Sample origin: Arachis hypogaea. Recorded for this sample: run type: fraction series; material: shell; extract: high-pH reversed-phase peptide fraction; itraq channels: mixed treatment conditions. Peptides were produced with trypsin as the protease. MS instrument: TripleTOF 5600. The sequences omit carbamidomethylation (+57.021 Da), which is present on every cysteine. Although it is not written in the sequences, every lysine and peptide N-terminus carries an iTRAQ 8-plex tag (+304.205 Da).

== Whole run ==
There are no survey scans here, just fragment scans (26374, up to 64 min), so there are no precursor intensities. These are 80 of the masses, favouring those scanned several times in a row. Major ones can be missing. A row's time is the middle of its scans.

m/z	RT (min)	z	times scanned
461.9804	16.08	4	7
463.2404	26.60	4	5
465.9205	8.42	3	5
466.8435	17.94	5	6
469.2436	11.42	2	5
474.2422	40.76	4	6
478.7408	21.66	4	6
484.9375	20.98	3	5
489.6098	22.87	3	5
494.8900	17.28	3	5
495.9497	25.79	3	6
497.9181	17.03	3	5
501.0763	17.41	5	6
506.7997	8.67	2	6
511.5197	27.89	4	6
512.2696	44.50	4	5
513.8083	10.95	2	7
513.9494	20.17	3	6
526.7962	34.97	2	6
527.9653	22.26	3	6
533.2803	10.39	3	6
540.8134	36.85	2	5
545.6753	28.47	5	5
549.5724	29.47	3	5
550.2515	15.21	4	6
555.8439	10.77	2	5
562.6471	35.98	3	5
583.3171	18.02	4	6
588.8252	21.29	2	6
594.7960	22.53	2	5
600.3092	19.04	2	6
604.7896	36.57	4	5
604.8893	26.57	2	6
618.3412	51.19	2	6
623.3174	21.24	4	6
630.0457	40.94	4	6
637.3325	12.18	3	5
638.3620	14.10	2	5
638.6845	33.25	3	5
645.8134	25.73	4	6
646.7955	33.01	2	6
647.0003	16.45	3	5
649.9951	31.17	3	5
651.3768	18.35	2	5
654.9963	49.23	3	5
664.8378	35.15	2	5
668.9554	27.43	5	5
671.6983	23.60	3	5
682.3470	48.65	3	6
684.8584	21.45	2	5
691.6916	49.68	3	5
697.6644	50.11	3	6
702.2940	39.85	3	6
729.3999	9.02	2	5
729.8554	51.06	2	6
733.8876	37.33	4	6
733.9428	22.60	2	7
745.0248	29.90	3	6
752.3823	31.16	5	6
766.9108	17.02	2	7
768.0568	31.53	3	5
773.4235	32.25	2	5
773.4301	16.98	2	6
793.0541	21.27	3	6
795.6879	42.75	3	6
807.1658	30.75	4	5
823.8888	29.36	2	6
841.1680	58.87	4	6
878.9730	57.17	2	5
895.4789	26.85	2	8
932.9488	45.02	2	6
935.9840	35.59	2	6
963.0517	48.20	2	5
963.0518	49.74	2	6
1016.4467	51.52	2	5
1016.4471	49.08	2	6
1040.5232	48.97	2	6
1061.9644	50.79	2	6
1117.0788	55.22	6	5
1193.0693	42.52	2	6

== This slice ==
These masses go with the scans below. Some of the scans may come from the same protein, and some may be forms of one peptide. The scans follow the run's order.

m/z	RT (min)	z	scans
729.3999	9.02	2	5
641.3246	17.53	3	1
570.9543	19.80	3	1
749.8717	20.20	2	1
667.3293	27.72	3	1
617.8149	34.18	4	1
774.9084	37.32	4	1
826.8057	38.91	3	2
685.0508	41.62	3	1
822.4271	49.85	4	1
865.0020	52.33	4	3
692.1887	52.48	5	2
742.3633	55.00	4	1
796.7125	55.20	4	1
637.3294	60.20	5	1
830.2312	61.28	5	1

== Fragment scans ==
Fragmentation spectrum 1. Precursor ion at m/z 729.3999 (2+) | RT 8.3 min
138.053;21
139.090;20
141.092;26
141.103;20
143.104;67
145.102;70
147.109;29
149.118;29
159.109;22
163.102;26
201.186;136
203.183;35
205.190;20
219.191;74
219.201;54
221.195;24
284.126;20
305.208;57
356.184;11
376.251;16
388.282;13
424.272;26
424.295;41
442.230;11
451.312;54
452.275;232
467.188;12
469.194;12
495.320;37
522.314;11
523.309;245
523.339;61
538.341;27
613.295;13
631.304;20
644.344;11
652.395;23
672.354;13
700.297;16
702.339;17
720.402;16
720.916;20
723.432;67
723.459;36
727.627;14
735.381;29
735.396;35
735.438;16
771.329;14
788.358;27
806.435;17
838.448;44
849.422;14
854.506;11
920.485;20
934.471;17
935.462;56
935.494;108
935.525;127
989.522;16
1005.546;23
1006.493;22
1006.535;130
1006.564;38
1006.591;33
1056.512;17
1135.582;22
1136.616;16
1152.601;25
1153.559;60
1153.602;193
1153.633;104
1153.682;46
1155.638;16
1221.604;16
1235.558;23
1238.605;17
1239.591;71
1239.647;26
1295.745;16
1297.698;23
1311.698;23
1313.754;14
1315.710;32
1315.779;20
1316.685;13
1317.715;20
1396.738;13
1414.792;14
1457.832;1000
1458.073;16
Best candidate: FAPDANSK
Confidence: high, 99%
Protein: Phosphoglycerate kinase (Ahy_A07g035836, A0A445CEI5)
Peak annotations: 451.312 [y1], 538.341 [y2], 652.395 [y3], 723.432 [y4], 838.448 [y5], 935.525 [y6], 1006.535 [y7], 452.275 [b1], 523.309 [b2], 735.396 [b4], 806.435 [b5], 920.485 [b6], 989.522 [y7-NH3], 495.320 [a2], 720.402 [prec-H2O 2+], 305.208 [cleaved tag]

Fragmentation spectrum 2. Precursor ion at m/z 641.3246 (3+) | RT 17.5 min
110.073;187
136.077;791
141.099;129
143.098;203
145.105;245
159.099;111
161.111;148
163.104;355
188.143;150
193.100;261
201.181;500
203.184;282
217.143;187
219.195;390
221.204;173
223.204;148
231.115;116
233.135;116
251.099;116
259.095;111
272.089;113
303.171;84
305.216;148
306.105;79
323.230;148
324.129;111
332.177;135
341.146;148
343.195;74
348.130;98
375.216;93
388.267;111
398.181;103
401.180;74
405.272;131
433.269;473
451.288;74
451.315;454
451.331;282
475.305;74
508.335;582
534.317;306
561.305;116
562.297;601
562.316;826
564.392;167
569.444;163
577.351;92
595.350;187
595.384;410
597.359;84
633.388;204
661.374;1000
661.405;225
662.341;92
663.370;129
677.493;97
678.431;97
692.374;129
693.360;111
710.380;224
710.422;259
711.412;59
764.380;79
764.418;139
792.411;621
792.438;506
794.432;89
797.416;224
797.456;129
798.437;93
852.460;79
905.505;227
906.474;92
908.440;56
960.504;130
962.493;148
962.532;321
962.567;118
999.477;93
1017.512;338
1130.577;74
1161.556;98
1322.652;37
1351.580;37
Best candidate: QEVMIGYSDSGK
Confidence: high, 99%
Protein: phosphoenolpyruvate carboxylase (Ahy_A03g014768, A0A445DYI0)
Peak annotations: 451.315 [y1], 508.335 [y2], 710.380 [y4], 797.416 [y5], 960.504 [y6], 1017.512 [y7], 1130.577 [y8], 433.269 [b1], 562.316 [b2], 661.374 [b3], 792.411 [b4], 905.505 [b5], 962.532 [b6], 577.351 [y3-H2O], 692.374 [y4-H2O], 693.360 [y4-NH3], 405.272 [a1], 534.317 [a2], 633.388 [a3], 764.418 [a4], 136.077 [immonium Y]

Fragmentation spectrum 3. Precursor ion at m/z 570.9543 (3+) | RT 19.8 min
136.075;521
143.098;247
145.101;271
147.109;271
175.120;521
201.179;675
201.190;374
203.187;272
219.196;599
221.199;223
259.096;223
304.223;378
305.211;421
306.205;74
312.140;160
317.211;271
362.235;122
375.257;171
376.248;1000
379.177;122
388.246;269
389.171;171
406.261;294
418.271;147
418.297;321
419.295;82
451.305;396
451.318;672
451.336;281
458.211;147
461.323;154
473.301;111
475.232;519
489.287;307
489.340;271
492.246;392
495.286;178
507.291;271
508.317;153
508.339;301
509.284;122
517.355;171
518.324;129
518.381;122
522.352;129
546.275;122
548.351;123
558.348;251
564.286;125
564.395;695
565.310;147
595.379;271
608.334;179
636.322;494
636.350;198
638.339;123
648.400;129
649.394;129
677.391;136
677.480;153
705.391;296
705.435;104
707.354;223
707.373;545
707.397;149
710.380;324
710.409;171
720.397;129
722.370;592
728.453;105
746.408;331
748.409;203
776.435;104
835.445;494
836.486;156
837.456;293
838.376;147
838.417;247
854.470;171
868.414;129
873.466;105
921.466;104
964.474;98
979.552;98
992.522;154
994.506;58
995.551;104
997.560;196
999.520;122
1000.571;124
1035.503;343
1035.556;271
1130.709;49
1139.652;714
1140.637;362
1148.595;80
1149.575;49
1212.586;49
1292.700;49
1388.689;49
Best candidate: AMEAMYDSGK
Confidence: high, 99%
Protein: NADP-dependent oxidoreductase domain-containing protein (Ahy_B02g060791, A0A445AJC3)
Peak annotations: 451.318 [y1], 508.339 [y2], 595.379 [y3], 710.409 [y4], 873.466 [y5], 376.248 [b1], 507.291 [b2], 636.322 [b3], 707.373 [b4], 838.417 [b5], 489.287 [b2-H2O], 608.334 [a3], 136.075 [immonium Y], 305.211 [cleaved tag]

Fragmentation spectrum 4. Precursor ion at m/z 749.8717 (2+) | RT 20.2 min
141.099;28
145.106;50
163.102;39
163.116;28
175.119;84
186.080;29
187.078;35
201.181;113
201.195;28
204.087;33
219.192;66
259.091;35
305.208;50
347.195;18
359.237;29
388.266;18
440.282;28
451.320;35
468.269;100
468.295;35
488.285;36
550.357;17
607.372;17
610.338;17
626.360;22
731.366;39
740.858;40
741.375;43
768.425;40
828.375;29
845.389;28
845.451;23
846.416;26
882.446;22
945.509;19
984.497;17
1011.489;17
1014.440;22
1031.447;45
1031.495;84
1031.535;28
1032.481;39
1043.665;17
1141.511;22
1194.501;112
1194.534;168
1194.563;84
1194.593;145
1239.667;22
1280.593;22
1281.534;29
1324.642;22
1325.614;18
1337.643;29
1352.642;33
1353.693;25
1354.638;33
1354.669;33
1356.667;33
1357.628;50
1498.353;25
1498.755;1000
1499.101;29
Best candidate: YWNNEEALR
Confidence: high, 99%
Protein: a variant or close relative of Ankyrin repeat domain-containing protein 2B (DS421_19g635340, A0A6B9V2M1)
Peak annotations: 175.119 [y1], 359.237 [y3], 488.285 [y4], 731.366 [y6], 1031.495 [y8], 468.269 [b1], 882.446 [b4], 1011.489 [b5], 1324.642 [b8], 828.375 [y7-NH3], 1194.534 [b7-NH3], 440.282 [a1], 626.360 [a2], 741.375 [prec-NH3 2+], 1498.755 [prec]

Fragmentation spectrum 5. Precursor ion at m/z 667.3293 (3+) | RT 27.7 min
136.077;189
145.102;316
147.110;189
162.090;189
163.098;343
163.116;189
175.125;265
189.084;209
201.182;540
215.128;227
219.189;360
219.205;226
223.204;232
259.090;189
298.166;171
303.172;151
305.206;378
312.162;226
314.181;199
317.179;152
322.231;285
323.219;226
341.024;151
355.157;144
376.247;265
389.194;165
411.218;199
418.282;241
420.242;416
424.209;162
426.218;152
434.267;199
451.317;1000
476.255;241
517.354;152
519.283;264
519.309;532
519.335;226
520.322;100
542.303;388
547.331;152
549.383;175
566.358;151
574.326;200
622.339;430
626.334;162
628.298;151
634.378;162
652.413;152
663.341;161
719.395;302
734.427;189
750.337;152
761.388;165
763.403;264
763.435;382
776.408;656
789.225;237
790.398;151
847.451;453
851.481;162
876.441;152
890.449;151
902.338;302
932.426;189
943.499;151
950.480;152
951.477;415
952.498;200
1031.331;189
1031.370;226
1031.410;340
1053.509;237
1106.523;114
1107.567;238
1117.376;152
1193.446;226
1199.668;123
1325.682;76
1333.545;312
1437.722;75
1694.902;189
Best candidate: DVPFMGMAAGPPVHNR
Confidence: high, 99%
Protein: BAT2 N-terminal domain-containing protein (Ahy_A01g002109, A0A445EQD9)
Peak annotations: 426.218 [y3], 622.339 [y5], 719.395 [y6], 776.408 [y7], 847.451 [y8], 420.242 [b1], 519.309 [b2], 763.435 [b4], 951.477 [b6]

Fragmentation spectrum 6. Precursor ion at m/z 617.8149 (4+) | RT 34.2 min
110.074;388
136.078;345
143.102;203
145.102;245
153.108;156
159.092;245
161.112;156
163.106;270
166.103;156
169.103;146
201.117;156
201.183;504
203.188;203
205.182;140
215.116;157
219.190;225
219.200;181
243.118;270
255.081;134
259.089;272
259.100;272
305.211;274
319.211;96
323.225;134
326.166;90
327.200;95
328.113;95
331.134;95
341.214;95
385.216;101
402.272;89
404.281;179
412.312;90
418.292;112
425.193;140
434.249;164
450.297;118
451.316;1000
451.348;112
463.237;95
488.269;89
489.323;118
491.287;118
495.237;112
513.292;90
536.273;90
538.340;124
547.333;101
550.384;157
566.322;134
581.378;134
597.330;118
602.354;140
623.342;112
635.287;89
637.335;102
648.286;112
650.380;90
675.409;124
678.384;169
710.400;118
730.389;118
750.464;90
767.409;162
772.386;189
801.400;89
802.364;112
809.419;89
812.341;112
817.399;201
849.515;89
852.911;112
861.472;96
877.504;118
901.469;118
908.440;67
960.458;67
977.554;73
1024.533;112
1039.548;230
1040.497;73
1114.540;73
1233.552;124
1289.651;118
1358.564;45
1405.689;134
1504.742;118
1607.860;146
Best candidate: WGAELYHEDVEAVDVK
Confidence: high, 99%
Protein: Thioredoxin reductase (Ahy_A06g026789, A0A445CLN0)
Peak annotations: 451.316 [y1], 550.384 [y2], 491.287 [b1], 861.472 [b5], 1024.533 [b6], 1504.742 [b10], 817.399 [b11 2+], 852.911 [b12 2+], 730.389 [b4-H2O], 136.078 [immonium Y], 159.092 [immonium W], 305.211 [cleaved tag]

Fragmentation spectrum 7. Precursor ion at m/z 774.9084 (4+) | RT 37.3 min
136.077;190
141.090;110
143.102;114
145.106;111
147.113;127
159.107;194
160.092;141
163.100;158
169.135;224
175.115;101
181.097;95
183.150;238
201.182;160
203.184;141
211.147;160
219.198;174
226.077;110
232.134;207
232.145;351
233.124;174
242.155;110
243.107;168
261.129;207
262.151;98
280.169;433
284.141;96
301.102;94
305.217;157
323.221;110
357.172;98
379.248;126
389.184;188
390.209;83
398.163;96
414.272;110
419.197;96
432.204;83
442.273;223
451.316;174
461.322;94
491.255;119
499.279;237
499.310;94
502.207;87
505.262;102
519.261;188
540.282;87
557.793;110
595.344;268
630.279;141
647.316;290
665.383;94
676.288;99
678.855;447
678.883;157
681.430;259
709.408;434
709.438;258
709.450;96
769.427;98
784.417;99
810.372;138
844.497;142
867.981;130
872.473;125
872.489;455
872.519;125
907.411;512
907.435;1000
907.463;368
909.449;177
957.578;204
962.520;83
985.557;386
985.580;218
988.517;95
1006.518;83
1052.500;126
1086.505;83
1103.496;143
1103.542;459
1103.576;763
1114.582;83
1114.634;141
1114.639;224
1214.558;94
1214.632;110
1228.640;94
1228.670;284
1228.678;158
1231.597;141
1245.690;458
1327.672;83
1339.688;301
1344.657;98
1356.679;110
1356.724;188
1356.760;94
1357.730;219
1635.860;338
Best candidate: HGPIYLENQPLSVIQPVPYQTADGR
Confidence: high, 99%
Protein: Sialidase domain-containing protein (Ahy_A01g001454, A0A445ENC9)
Peak annotations: 232.145 [y2], 519.261 [y5], 647.316 [y6], 810.372 [y7], 907.435 [y8], 1103.542 [y10], 1231.597 [y11], 442.273 [b1], 709.438 [b4], 872.489 [b5], 985.580 [b6], 1114.634 [b7], 1228.670 [b8], 1356.724 [b9], 678.855 [b9 2+], 630.279 [y6-NH3], 1086.505 [y10-NH3], 1214.558 [y11-NH3], 1327.672 [y12-NH3], 1339.688 [b9-NH3], 1635.860 [b12-H2O], 867.981 [b13-H2O 2+], 414.272 [a1], 844.497 [a5], 389.184 [PYQ internal], 136.077 [immonium Y], 305.217 [cleaved tag], 1357.730 [b9 M+1]

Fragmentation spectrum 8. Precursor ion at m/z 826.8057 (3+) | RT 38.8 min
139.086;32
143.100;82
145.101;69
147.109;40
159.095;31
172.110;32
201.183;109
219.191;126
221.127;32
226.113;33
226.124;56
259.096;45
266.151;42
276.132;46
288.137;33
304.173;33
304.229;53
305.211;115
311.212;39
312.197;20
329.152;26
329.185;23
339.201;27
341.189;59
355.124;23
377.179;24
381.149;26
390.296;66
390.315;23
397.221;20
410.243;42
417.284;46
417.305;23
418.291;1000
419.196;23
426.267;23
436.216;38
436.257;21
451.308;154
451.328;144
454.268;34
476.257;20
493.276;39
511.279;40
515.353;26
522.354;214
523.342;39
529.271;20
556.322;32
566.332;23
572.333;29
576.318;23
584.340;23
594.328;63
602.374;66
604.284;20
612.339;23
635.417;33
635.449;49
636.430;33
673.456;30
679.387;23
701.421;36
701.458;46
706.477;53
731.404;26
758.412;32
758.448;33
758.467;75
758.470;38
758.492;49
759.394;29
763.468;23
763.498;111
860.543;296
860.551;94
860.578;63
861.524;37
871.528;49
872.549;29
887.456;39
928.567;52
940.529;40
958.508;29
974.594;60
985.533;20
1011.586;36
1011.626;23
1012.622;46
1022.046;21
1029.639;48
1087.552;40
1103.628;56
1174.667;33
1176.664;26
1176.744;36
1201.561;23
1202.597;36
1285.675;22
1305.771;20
Best candidate: IPSVGLGTFQAENPGALAK
Confidence: high, 99%
Protein: NADP-dependent oxidoreductase domain-containing protein (Ahy_B02g060791, A0A445AJC3)
Peak annotations: 522.354 [y2], 635.449 [y3], 706.477 [y4], 763.498 [y5], 860.551 [y6], 974.594 [y7], 1103.628 [y8], 1174.667 [y9], 418.291 [b1], 515.353 [b2], 602.374 [b3], 701.458 [b4], 758.470 [b5], 928.567 [b7], 1029.639 [b8], 1022.046 [y18-H2O 2+], 1011.626 [b8-H2O], 390.296 [a1], 673.456 [a4], 339.201 [PGAL internal], 377.179 [TFQ internal], 410.243 [PGALA internal], 454.268 [PSVGL internal], 305.211 [cleaved tag]

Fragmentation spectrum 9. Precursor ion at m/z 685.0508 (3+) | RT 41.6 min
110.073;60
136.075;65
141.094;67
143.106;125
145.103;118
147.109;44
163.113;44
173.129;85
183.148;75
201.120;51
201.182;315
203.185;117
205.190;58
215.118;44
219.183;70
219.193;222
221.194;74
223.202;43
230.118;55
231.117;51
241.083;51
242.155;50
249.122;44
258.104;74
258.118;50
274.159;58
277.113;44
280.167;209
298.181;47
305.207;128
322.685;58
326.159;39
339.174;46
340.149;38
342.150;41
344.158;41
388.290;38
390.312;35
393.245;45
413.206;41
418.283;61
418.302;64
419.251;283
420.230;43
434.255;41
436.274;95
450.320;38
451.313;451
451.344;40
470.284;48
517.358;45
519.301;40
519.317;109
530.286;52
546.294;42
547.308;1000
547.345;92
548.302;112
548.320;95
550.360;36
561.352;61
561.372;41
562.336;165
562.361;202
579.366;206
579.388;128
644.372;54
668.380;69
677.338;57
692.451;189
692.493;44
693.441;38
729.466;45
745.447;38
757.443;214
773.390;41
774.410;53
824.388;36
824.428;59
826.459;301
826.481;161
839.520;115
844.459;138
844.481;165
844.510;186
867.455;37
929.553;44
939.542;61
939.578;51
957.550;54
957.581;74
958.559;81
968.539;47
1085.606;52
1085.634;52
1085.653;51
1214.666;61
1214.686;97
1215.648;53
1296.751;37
Best candidate: NQPLSIQEFLQK
Confidence: high, 99%
Protein: NAD(P)-binding domain-containing protein (Ahy_B03g068348, A0A445A9P7)
Peak annotations: 451.313 [y1], 579.366 [y2], 692.451 [y3], 839.520 [y4], 1296.751 [y8], 419.251 [b1], 547.308 [b2], 644.372 [b3], 757.443 [b4], 844.481 [b5], 957.581 [b6], 1085.634 [b7], 1214.666 [b8], 562.361 [y2-NH3], 530.286 [b2-NH3], 826.481 [b5-H2O], 939.542 [b6-H2O], 519.317 [a2], 305.207 [cleaved tag]

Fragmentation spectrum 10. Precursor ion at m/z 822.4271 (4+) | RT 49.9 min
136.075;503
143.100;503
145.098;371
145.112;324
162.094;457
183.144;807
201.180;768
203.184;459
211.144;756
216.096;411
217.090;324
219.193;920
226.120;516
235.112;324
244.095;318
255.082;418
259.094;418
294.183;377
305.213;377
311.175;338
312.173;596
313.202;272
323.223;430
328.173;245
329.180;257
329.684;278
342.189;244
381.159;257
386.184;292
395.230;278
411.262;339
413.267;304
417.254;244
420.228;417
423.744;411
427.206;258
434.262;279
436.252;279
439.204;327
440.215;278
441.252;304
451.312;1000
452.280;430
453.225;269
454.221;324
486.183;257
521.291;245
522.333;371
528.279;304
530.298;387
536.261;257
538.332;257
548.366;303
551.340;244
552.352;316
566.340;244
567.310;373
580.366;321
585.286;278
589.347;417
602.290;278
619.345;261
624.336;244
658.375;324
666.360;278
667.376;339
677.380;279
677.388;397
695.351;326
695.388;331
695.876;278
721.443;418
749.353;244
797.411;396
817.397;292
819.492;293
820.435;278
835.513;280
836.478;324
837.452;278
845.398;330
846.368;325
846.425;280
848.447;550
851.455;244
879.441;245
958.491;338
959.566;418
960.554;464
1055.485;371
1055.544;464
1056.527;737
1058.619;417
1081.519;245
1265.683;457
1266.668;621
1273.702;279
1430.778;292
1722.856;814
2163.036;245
Best candidate: FHSIGIVSEDFGEVVTPLPLNENQNAR
Confidence: fairly high, 90%
Protein: Rho GDP-dissociation inhibitor (Ahy_A02g009293, A0A445EGM9)
Peak annotations: 602.290 [y5], 845.398 [y7], 1265.683 [y11], 452.280 [b1], 589.347 [b2], 395.230 [b4 2+], 423.744 [b5 2+], 959.566 [b6], 1058.619 [b7], 797.411 [b12 2+], 1722.856 [b13], 342.189 [y3-H2O], 624.336 [y11-H2O 2+], 329.684 [b3-H2O 2+], 305.213 [cleaved tag]

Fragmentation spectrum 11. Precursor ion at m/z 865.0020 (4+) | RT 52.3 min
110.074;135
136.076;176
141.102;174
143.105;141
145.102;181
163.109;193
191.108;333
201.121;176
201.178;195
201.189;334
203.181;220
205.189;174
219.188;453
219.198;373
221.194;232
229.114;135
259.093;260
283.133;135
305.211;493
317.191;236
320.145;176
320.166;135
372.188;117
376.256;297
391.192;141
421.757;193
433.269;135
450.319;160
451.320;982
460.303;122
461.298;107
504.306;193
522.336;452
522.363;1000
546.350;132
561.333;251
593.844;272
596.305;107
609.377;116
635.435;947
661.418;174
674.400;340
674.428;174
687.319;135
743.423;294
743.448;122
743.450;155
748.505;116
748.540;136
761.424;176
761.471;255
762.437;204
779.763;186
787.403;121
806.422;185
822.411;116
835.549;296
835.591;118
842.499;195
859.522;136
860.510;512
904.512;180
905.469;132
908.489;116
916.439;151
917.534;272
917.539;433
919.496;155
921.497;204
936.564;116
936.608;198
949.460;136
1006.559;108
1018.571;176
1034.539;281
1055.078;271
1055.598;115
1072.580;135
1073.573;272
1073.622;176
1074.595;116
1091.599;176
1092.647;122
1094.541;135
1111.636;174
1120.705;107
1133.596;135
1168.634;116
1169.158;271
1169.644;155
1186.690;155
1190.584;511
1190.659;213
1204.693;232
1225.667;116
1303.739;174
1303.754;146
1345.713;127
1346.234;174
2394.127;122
Best candidate: AQGLSVGSSLVEEDKLDLATSLLAK
Confidence: high, 99%
Protein: Phosphoglycerate kinase (Ahy_A07g035836, A0A445CEI5)
Peak annotations: 451.320 [y1], 522.363 [y2], 635.435 [y3], 835.549 [y5], 936.608 [y6], 1120.705 [y8], 376.256 [b1], 504.306 [b2], 561.333 [b3], 860.510 [b6], 917.534 [b7], 1091.599 [b9], 1204.693 [b10], 1303.754 [b11], 1055.078 [b15 2+], 1111.636 [b16 2+], 1169.158 [b17 2+], 1225.667 [b18 2+], 609.377 [y9-H2O 2+], 743.423 [b5-H2O], 842.499 [b6-H2O], 1073.573 [b9-H2O], 1186.690 [b10-H2O], 1346.234 [b21-H2O 2+], 661.418 [DKL internal], 806.422 [EEDK internal], 305.211 [cleaved tag]

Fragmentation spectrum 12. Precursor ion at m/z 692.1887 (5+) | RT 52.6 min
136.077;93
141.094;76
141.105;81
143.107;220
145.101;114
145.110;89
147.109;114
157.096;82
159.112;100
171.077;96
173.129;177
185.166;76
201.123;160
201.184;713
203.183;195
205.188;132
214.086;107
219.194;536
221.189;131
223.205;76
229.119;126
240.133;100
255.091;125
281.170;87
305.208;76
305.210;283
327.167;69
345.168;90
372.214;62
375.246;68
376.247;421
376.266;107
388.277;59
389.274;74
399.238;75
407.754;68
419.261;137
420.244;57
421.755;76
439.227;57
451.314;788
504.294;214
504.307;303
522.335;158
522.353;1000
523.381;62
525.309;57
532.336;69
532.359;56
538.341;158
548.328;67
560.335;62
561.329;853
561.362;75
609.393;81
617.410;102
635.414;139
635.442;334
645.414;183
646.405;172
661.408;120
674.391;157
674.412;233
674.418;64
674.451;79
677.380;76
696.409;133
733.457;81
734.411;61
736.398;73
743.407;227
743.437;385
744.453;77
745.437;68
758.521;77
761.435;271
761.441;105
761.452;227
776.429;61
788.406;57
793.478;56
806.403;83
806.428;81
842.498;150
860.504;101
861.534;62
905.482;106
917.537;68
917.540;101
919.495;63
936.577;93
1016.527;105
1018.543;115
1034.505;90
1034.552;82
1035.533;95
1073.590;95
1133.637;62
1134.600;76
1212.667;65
Same neutral mass as scan 11, at another charge and at about the same time. Recurring here: scan 11's b1, b2, b3, b6, b7, y1, y2 and y3.
Best candidate: AQGLSVGSSLVEEDKLDLATSLLAK
Confidence: fairly high, 90%
Protein: Phosphoglycerate kinase (Ahy_A07g035836, A0A445CEI5)
Peak annotations: 451.314 [y1], 522.353 [y2], 635.442 [y3], 376.247 [b1], 504.307 [b2], 561.329 [b3], 674.412 [b4], 761.441 [b5], 860.504 [b6], 917.537 [b7], 743.437 [b5-H2O], 842.498 [b6-H2O], 1073.590 [b9-H2O], 305.210 [cleaved tag]

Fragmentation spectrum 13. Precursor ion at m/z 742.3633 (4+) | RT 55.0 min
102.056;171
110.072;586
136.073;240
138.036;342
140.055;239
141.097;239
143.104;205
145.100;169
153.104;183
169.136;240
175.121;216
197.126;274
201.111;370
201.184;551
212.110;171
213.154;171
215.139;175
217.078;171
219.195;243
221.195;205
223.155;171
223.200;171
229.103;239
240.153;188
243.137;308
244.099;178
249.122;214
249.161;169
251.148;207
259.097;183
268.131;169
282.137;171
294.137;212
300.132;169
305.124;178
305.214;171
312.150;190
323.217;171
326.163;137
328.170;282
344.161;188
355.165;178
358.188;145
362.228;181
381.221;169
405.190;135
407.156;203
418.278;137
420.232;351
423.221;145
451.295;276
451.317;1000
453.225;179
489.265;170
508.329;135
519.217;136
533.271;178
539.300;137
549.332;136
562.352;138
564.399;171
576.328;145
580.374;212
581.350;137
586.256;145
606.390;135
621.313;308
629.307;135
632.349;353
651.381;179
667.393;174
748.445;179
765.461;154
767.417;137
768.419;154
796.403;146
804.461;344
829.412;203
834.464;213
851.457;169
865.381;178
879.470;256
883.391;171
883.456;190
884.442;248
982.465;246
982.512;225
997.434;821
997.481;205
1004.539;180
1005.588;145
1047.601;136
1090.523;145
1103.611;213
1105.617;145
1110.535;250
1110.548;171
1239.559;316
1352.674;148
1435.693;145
Best candidate: DSNFDNLEILYDQISEDAEK
Confidence: fairly high, 90%
Protein: SAC domain-containing protein (Ahy_A04g019138, A0A445DFD4)
Peak annotations: 451.317 [y1], 982.512 [y6], 420.232 [b1], 621.313 [b3], 997.434 [b6], 1110.535 [b7], 1239.559 [b8], 1352.674 [b9], 562.352 [y2-H2O], 539.300 [y7-H2O 2+], 489.265 [b2-H2O], 102.056 [immonium E], 136.073 [immonium Y], 305.214 [cleaved tag]

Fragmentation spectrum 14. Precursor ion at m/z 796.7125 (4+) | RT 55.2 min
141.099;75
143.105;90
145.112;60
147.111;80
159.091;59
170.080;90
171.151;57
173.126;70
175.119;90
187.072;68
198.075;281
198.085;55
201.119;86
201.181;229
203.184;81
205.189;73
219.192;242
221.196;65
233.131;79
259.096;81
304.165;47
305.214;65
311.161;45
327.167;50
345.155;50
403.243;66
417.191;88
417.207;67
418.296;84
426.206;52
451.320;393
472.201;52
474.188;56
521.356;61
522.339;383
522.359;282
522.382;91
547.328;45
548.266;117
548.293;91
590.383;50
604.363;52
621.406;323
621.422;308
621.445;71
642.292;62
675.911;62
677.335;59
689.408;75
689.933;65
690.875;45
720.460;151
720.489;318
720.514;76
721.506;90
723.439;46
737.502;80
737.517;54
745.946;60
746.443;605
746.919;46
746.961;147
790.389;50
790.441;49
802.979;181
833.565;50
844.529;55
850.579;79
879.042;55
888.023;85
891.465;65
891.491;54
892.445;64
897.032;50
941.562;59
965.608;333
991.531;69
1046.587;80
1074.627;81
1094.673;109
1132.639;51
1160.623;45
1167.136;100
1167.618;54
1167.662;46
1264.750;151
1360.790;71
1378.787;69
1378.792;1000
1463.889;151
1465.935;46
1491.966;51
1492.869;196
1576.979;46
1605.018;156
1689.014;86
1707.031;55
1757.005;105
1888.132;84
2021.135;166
Best candidate: KLDELGNLITSLDAGDSIVVAK
Confidence: high, 99%
Protein: phosphoenolpyruvate carboxylase (Ahy_A03g014768, A0A445DYI0)
Peak annotations: 451.320 [y1], 522.359 [y2], 621.422 [y3], 720.489 [y4], 833.565 [y5], 790.441 [y13 2+], 1167.618 [y20 2+], 737.517 [b1], 850.579 [b2], 965.608 [b3], 1094.673 [b4], 1264.750 [b6], 1378.792 [b7], 746.443 [b8 2+], 802.979 [b9 2+], 897.032 [b11 2+], 2021.135 [b13], 1046.587 [b14 2+], 1132.639 [b16 2+], 1074.627 [y8-H2O], 1360.790 [b7-H2O], 1689.014 [b10-NH3], 844.529 [b10-H2O 2+], 888.023 [b11-H2O 2+], 1888.132 [b12-H2O], 1167.136 [b17-H2O 2+], 187.072 [DA internal], 305.214 [cleaved tag]

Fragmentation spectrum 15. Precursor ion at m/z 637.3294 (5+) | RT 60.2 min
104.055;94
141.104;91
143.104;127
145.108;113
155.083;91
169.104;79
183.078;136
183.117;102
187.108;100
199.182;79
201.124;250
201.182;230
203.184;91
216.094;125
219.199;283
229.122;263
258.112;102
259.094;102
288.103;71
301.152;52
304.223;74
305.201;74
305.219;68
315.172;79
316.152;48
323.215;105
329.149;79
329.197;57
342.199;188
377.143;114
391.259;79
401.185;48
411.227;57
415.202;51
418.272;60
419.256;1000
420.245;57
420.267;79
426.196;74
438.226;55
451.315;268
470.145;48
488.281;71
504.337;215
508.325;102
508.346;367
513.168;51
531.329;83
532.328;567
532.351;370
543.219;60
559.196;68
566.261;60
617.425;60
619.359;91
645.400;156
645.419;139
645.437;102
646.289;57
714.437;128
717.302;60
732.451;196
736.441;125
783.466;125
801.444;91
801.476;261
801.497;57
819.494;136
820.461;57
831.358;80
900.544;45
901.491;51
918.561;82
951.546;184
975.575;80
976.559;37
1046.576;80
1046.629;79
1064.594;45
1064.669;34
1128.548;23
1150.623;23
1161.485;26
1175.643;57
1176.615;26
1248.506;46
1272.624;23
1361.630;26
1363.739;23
Best candidate: NILSSVGAEADDGMIDLLLSQVEGK
Confidence: high, 99%
Protein: 60S acidic ribosomal protein (Ahy_A01g004004, A0A445EUK7)
Peak annotations: 451.315 [y1], 508.346 [y2], 736.441 [y4], 951.546 [y6], 419.256 [b1], 645.419 [b3], 732.451 [b4], 819.494 [b5], 918.561 [b6], 975.575 [b7], 1046.629 [b8], 1175.643 [b9], 714.437 [b4-H2O], 801.476 [b5-H2O], 900.544 [b6-H2O], 391.259 [a1], 504.337 [a2], 617.425 [a3], 104.055 [immonium M]

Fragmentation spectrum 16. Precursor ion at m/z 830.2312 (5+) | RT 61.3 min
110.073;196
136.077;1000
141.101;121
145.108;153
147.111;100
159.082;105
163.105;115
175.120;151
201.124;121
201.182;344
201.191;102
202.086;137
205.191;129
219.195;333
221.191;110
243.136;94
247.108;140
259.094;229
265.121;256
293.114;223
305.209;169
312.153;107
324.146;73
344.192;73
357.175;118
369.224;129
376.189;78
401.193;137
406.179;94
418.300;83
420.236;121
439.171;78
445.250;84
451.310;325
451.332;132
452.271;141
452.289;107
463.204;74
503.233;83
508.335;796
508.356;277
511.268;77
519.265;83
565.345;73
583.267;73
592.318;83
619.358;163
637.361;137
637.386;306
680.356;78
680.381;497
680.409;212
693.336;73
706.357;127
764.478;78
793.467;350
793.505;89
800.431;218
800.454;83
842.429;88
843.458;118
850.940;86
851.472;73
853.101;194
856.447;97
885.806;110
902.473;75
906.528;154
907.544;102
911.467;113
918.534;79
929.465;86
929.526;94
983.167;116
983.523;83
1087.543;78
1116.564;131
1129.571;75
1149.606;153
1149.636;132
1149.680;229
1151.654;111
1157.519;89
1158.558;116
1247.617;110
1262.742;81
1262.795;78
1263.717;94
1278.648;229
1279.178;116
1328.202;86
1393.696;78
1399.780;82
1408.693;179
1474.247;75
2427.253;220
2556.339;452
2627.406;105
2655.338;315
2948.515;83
Best candidate: FLDILQDLHGEDLRETVQEVYELSAEYEGK
Confidence: high, 99%
Protein: a variant or close relative of phosphoenolpyruvate carboxylase (Ahy_A03g014768, A0A445DYI0)
Peak annotations: 451.310 [y1], 508.335 [y2], 637.386 [y3], 800.454 [y4], 1087.543 [y7], 452.289 [b1], 680.381 [b3], 793.467 [b4], 1149.636 [b7], 1262.742 [b8], 1399.780 [b9], 850.940 [b12 2+], 2427.253 [b18], 2556.339 [b19], 1278.648 [b19 2+], 1328.202 [b20 2+], 885.806 [b20 3+], 1474.247 [b22 2+], 983.167 [b22 3+], 1116.564 [b26 3+], 911.467 [y5-H2O], 592.318 [y8-NH3 2+], 842.429 [b12-NH3 2+], 357.175 [LQD internal], 110.073 [immonium H], 136.077 [immonium Y], 305.209 [cleaved tag]

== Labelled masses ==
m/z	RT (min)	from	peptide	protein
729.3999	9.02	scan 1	FAPDANSK	Phosphoglycerate kinase (A0A445CEI5)
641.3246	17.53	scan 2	QEVMIGYSDSGK	phosphoenolpyruvate carboxylase (A0A445DYI0)
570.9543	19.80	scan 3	AMEAMYDSGK	NADP-dependent oxidoreductase domain-containing protein (A0A445AJC3)
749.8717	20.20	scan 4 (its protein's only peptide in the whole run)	YWNNEEALR	a variant or close relative of Ankyrin repeat domain-containing protein 2B (A0A6B9V2M1) (rests on one peptide)
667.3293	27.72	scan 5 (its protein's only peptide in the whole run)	DVPFMGMAAGPPVHNR	BAT2 N-terminal domain-containing protein (A0A445EQD9) (rests on one peptide)
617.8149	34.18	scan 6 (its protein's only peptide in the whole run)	WGAELYHEDVEAVDVK	Thioredoxin reductase (A0A445CLN0) (rests on one peptide)
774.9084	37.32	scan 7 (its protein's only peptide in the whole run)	HGPIYLENQPLSVIQPVPYQTADGR	Sialidase domain-containing protein (A0A445ENC9) (rests on one peptide)
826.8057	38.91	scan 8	IPSVGLGTFQAENPGALAK	NADP-dependent oxidoreductase domain-containing protein (A0A445AJC3)
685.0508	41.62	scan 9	NQPLSIQEFLQK	NAD(P)-binding domain-containing protein (A0A445A9P7)
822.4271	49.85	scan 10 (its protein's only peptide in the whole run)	FHSIGIVSEDFGEVVTPLPLNENQNAR	Rho GDP-dissociation inhibitor (A0A445EGM9) (rests on one peptide)
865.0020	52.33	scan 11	AQGLSVGSSLVEEDKLDLATSLLAK	Phosphoglycerate kinase (A0A445CEI5)
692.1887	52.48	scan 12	AQGLSVGSSLVEEDKLDLATSLLAK	Phosphoglycerate kinase (A0A445CEI5)
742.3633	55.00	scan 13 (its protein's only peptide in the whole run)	DSNFDNLEILYDQISEDAEK	SAC domain-containing protein (A0A445DFD4) (rests on one peptide)
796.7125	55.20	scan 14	KLDELGNLITSLDAGDSIVVAK	phosphoenolpyruvate carboxylase (A0A445DYI0)
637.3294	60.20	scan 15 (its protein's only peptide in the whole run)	NILSSVGAEADDGMIDLLLSQVEGK	60S acidic ribosomal protein (A0A445EUK7) (rests on one peptide)
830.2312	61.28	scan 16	FLDILQDLHGEDLRETVQEVYELSAEYEGK	a variant or close relative of phosphoenolpyruvate carboxylase (A0A445DYI0)

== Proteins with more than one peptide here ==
- Scans 1, 11 and 12: 2 peptides of Phosphoglycerate kinase (Ahy_A07g035836, A0A445CEI5). These scans cover residues 315-339 and 359-366 of its 488 residues.
- Scans 2, 14 and 16: 3 peptides of phosphoenolpyruvate carboxylase (Ahy_A03g014768, A0A445DYI0) or of its close relatives.
- Scans 3 and 8: 2 peptides of NADP-dependent oxidoreductase domain-containing protein (Ahy_B02g060791, A0A445AJC3). These scans cover residues 16-34 and 143-152 of its 328 residues.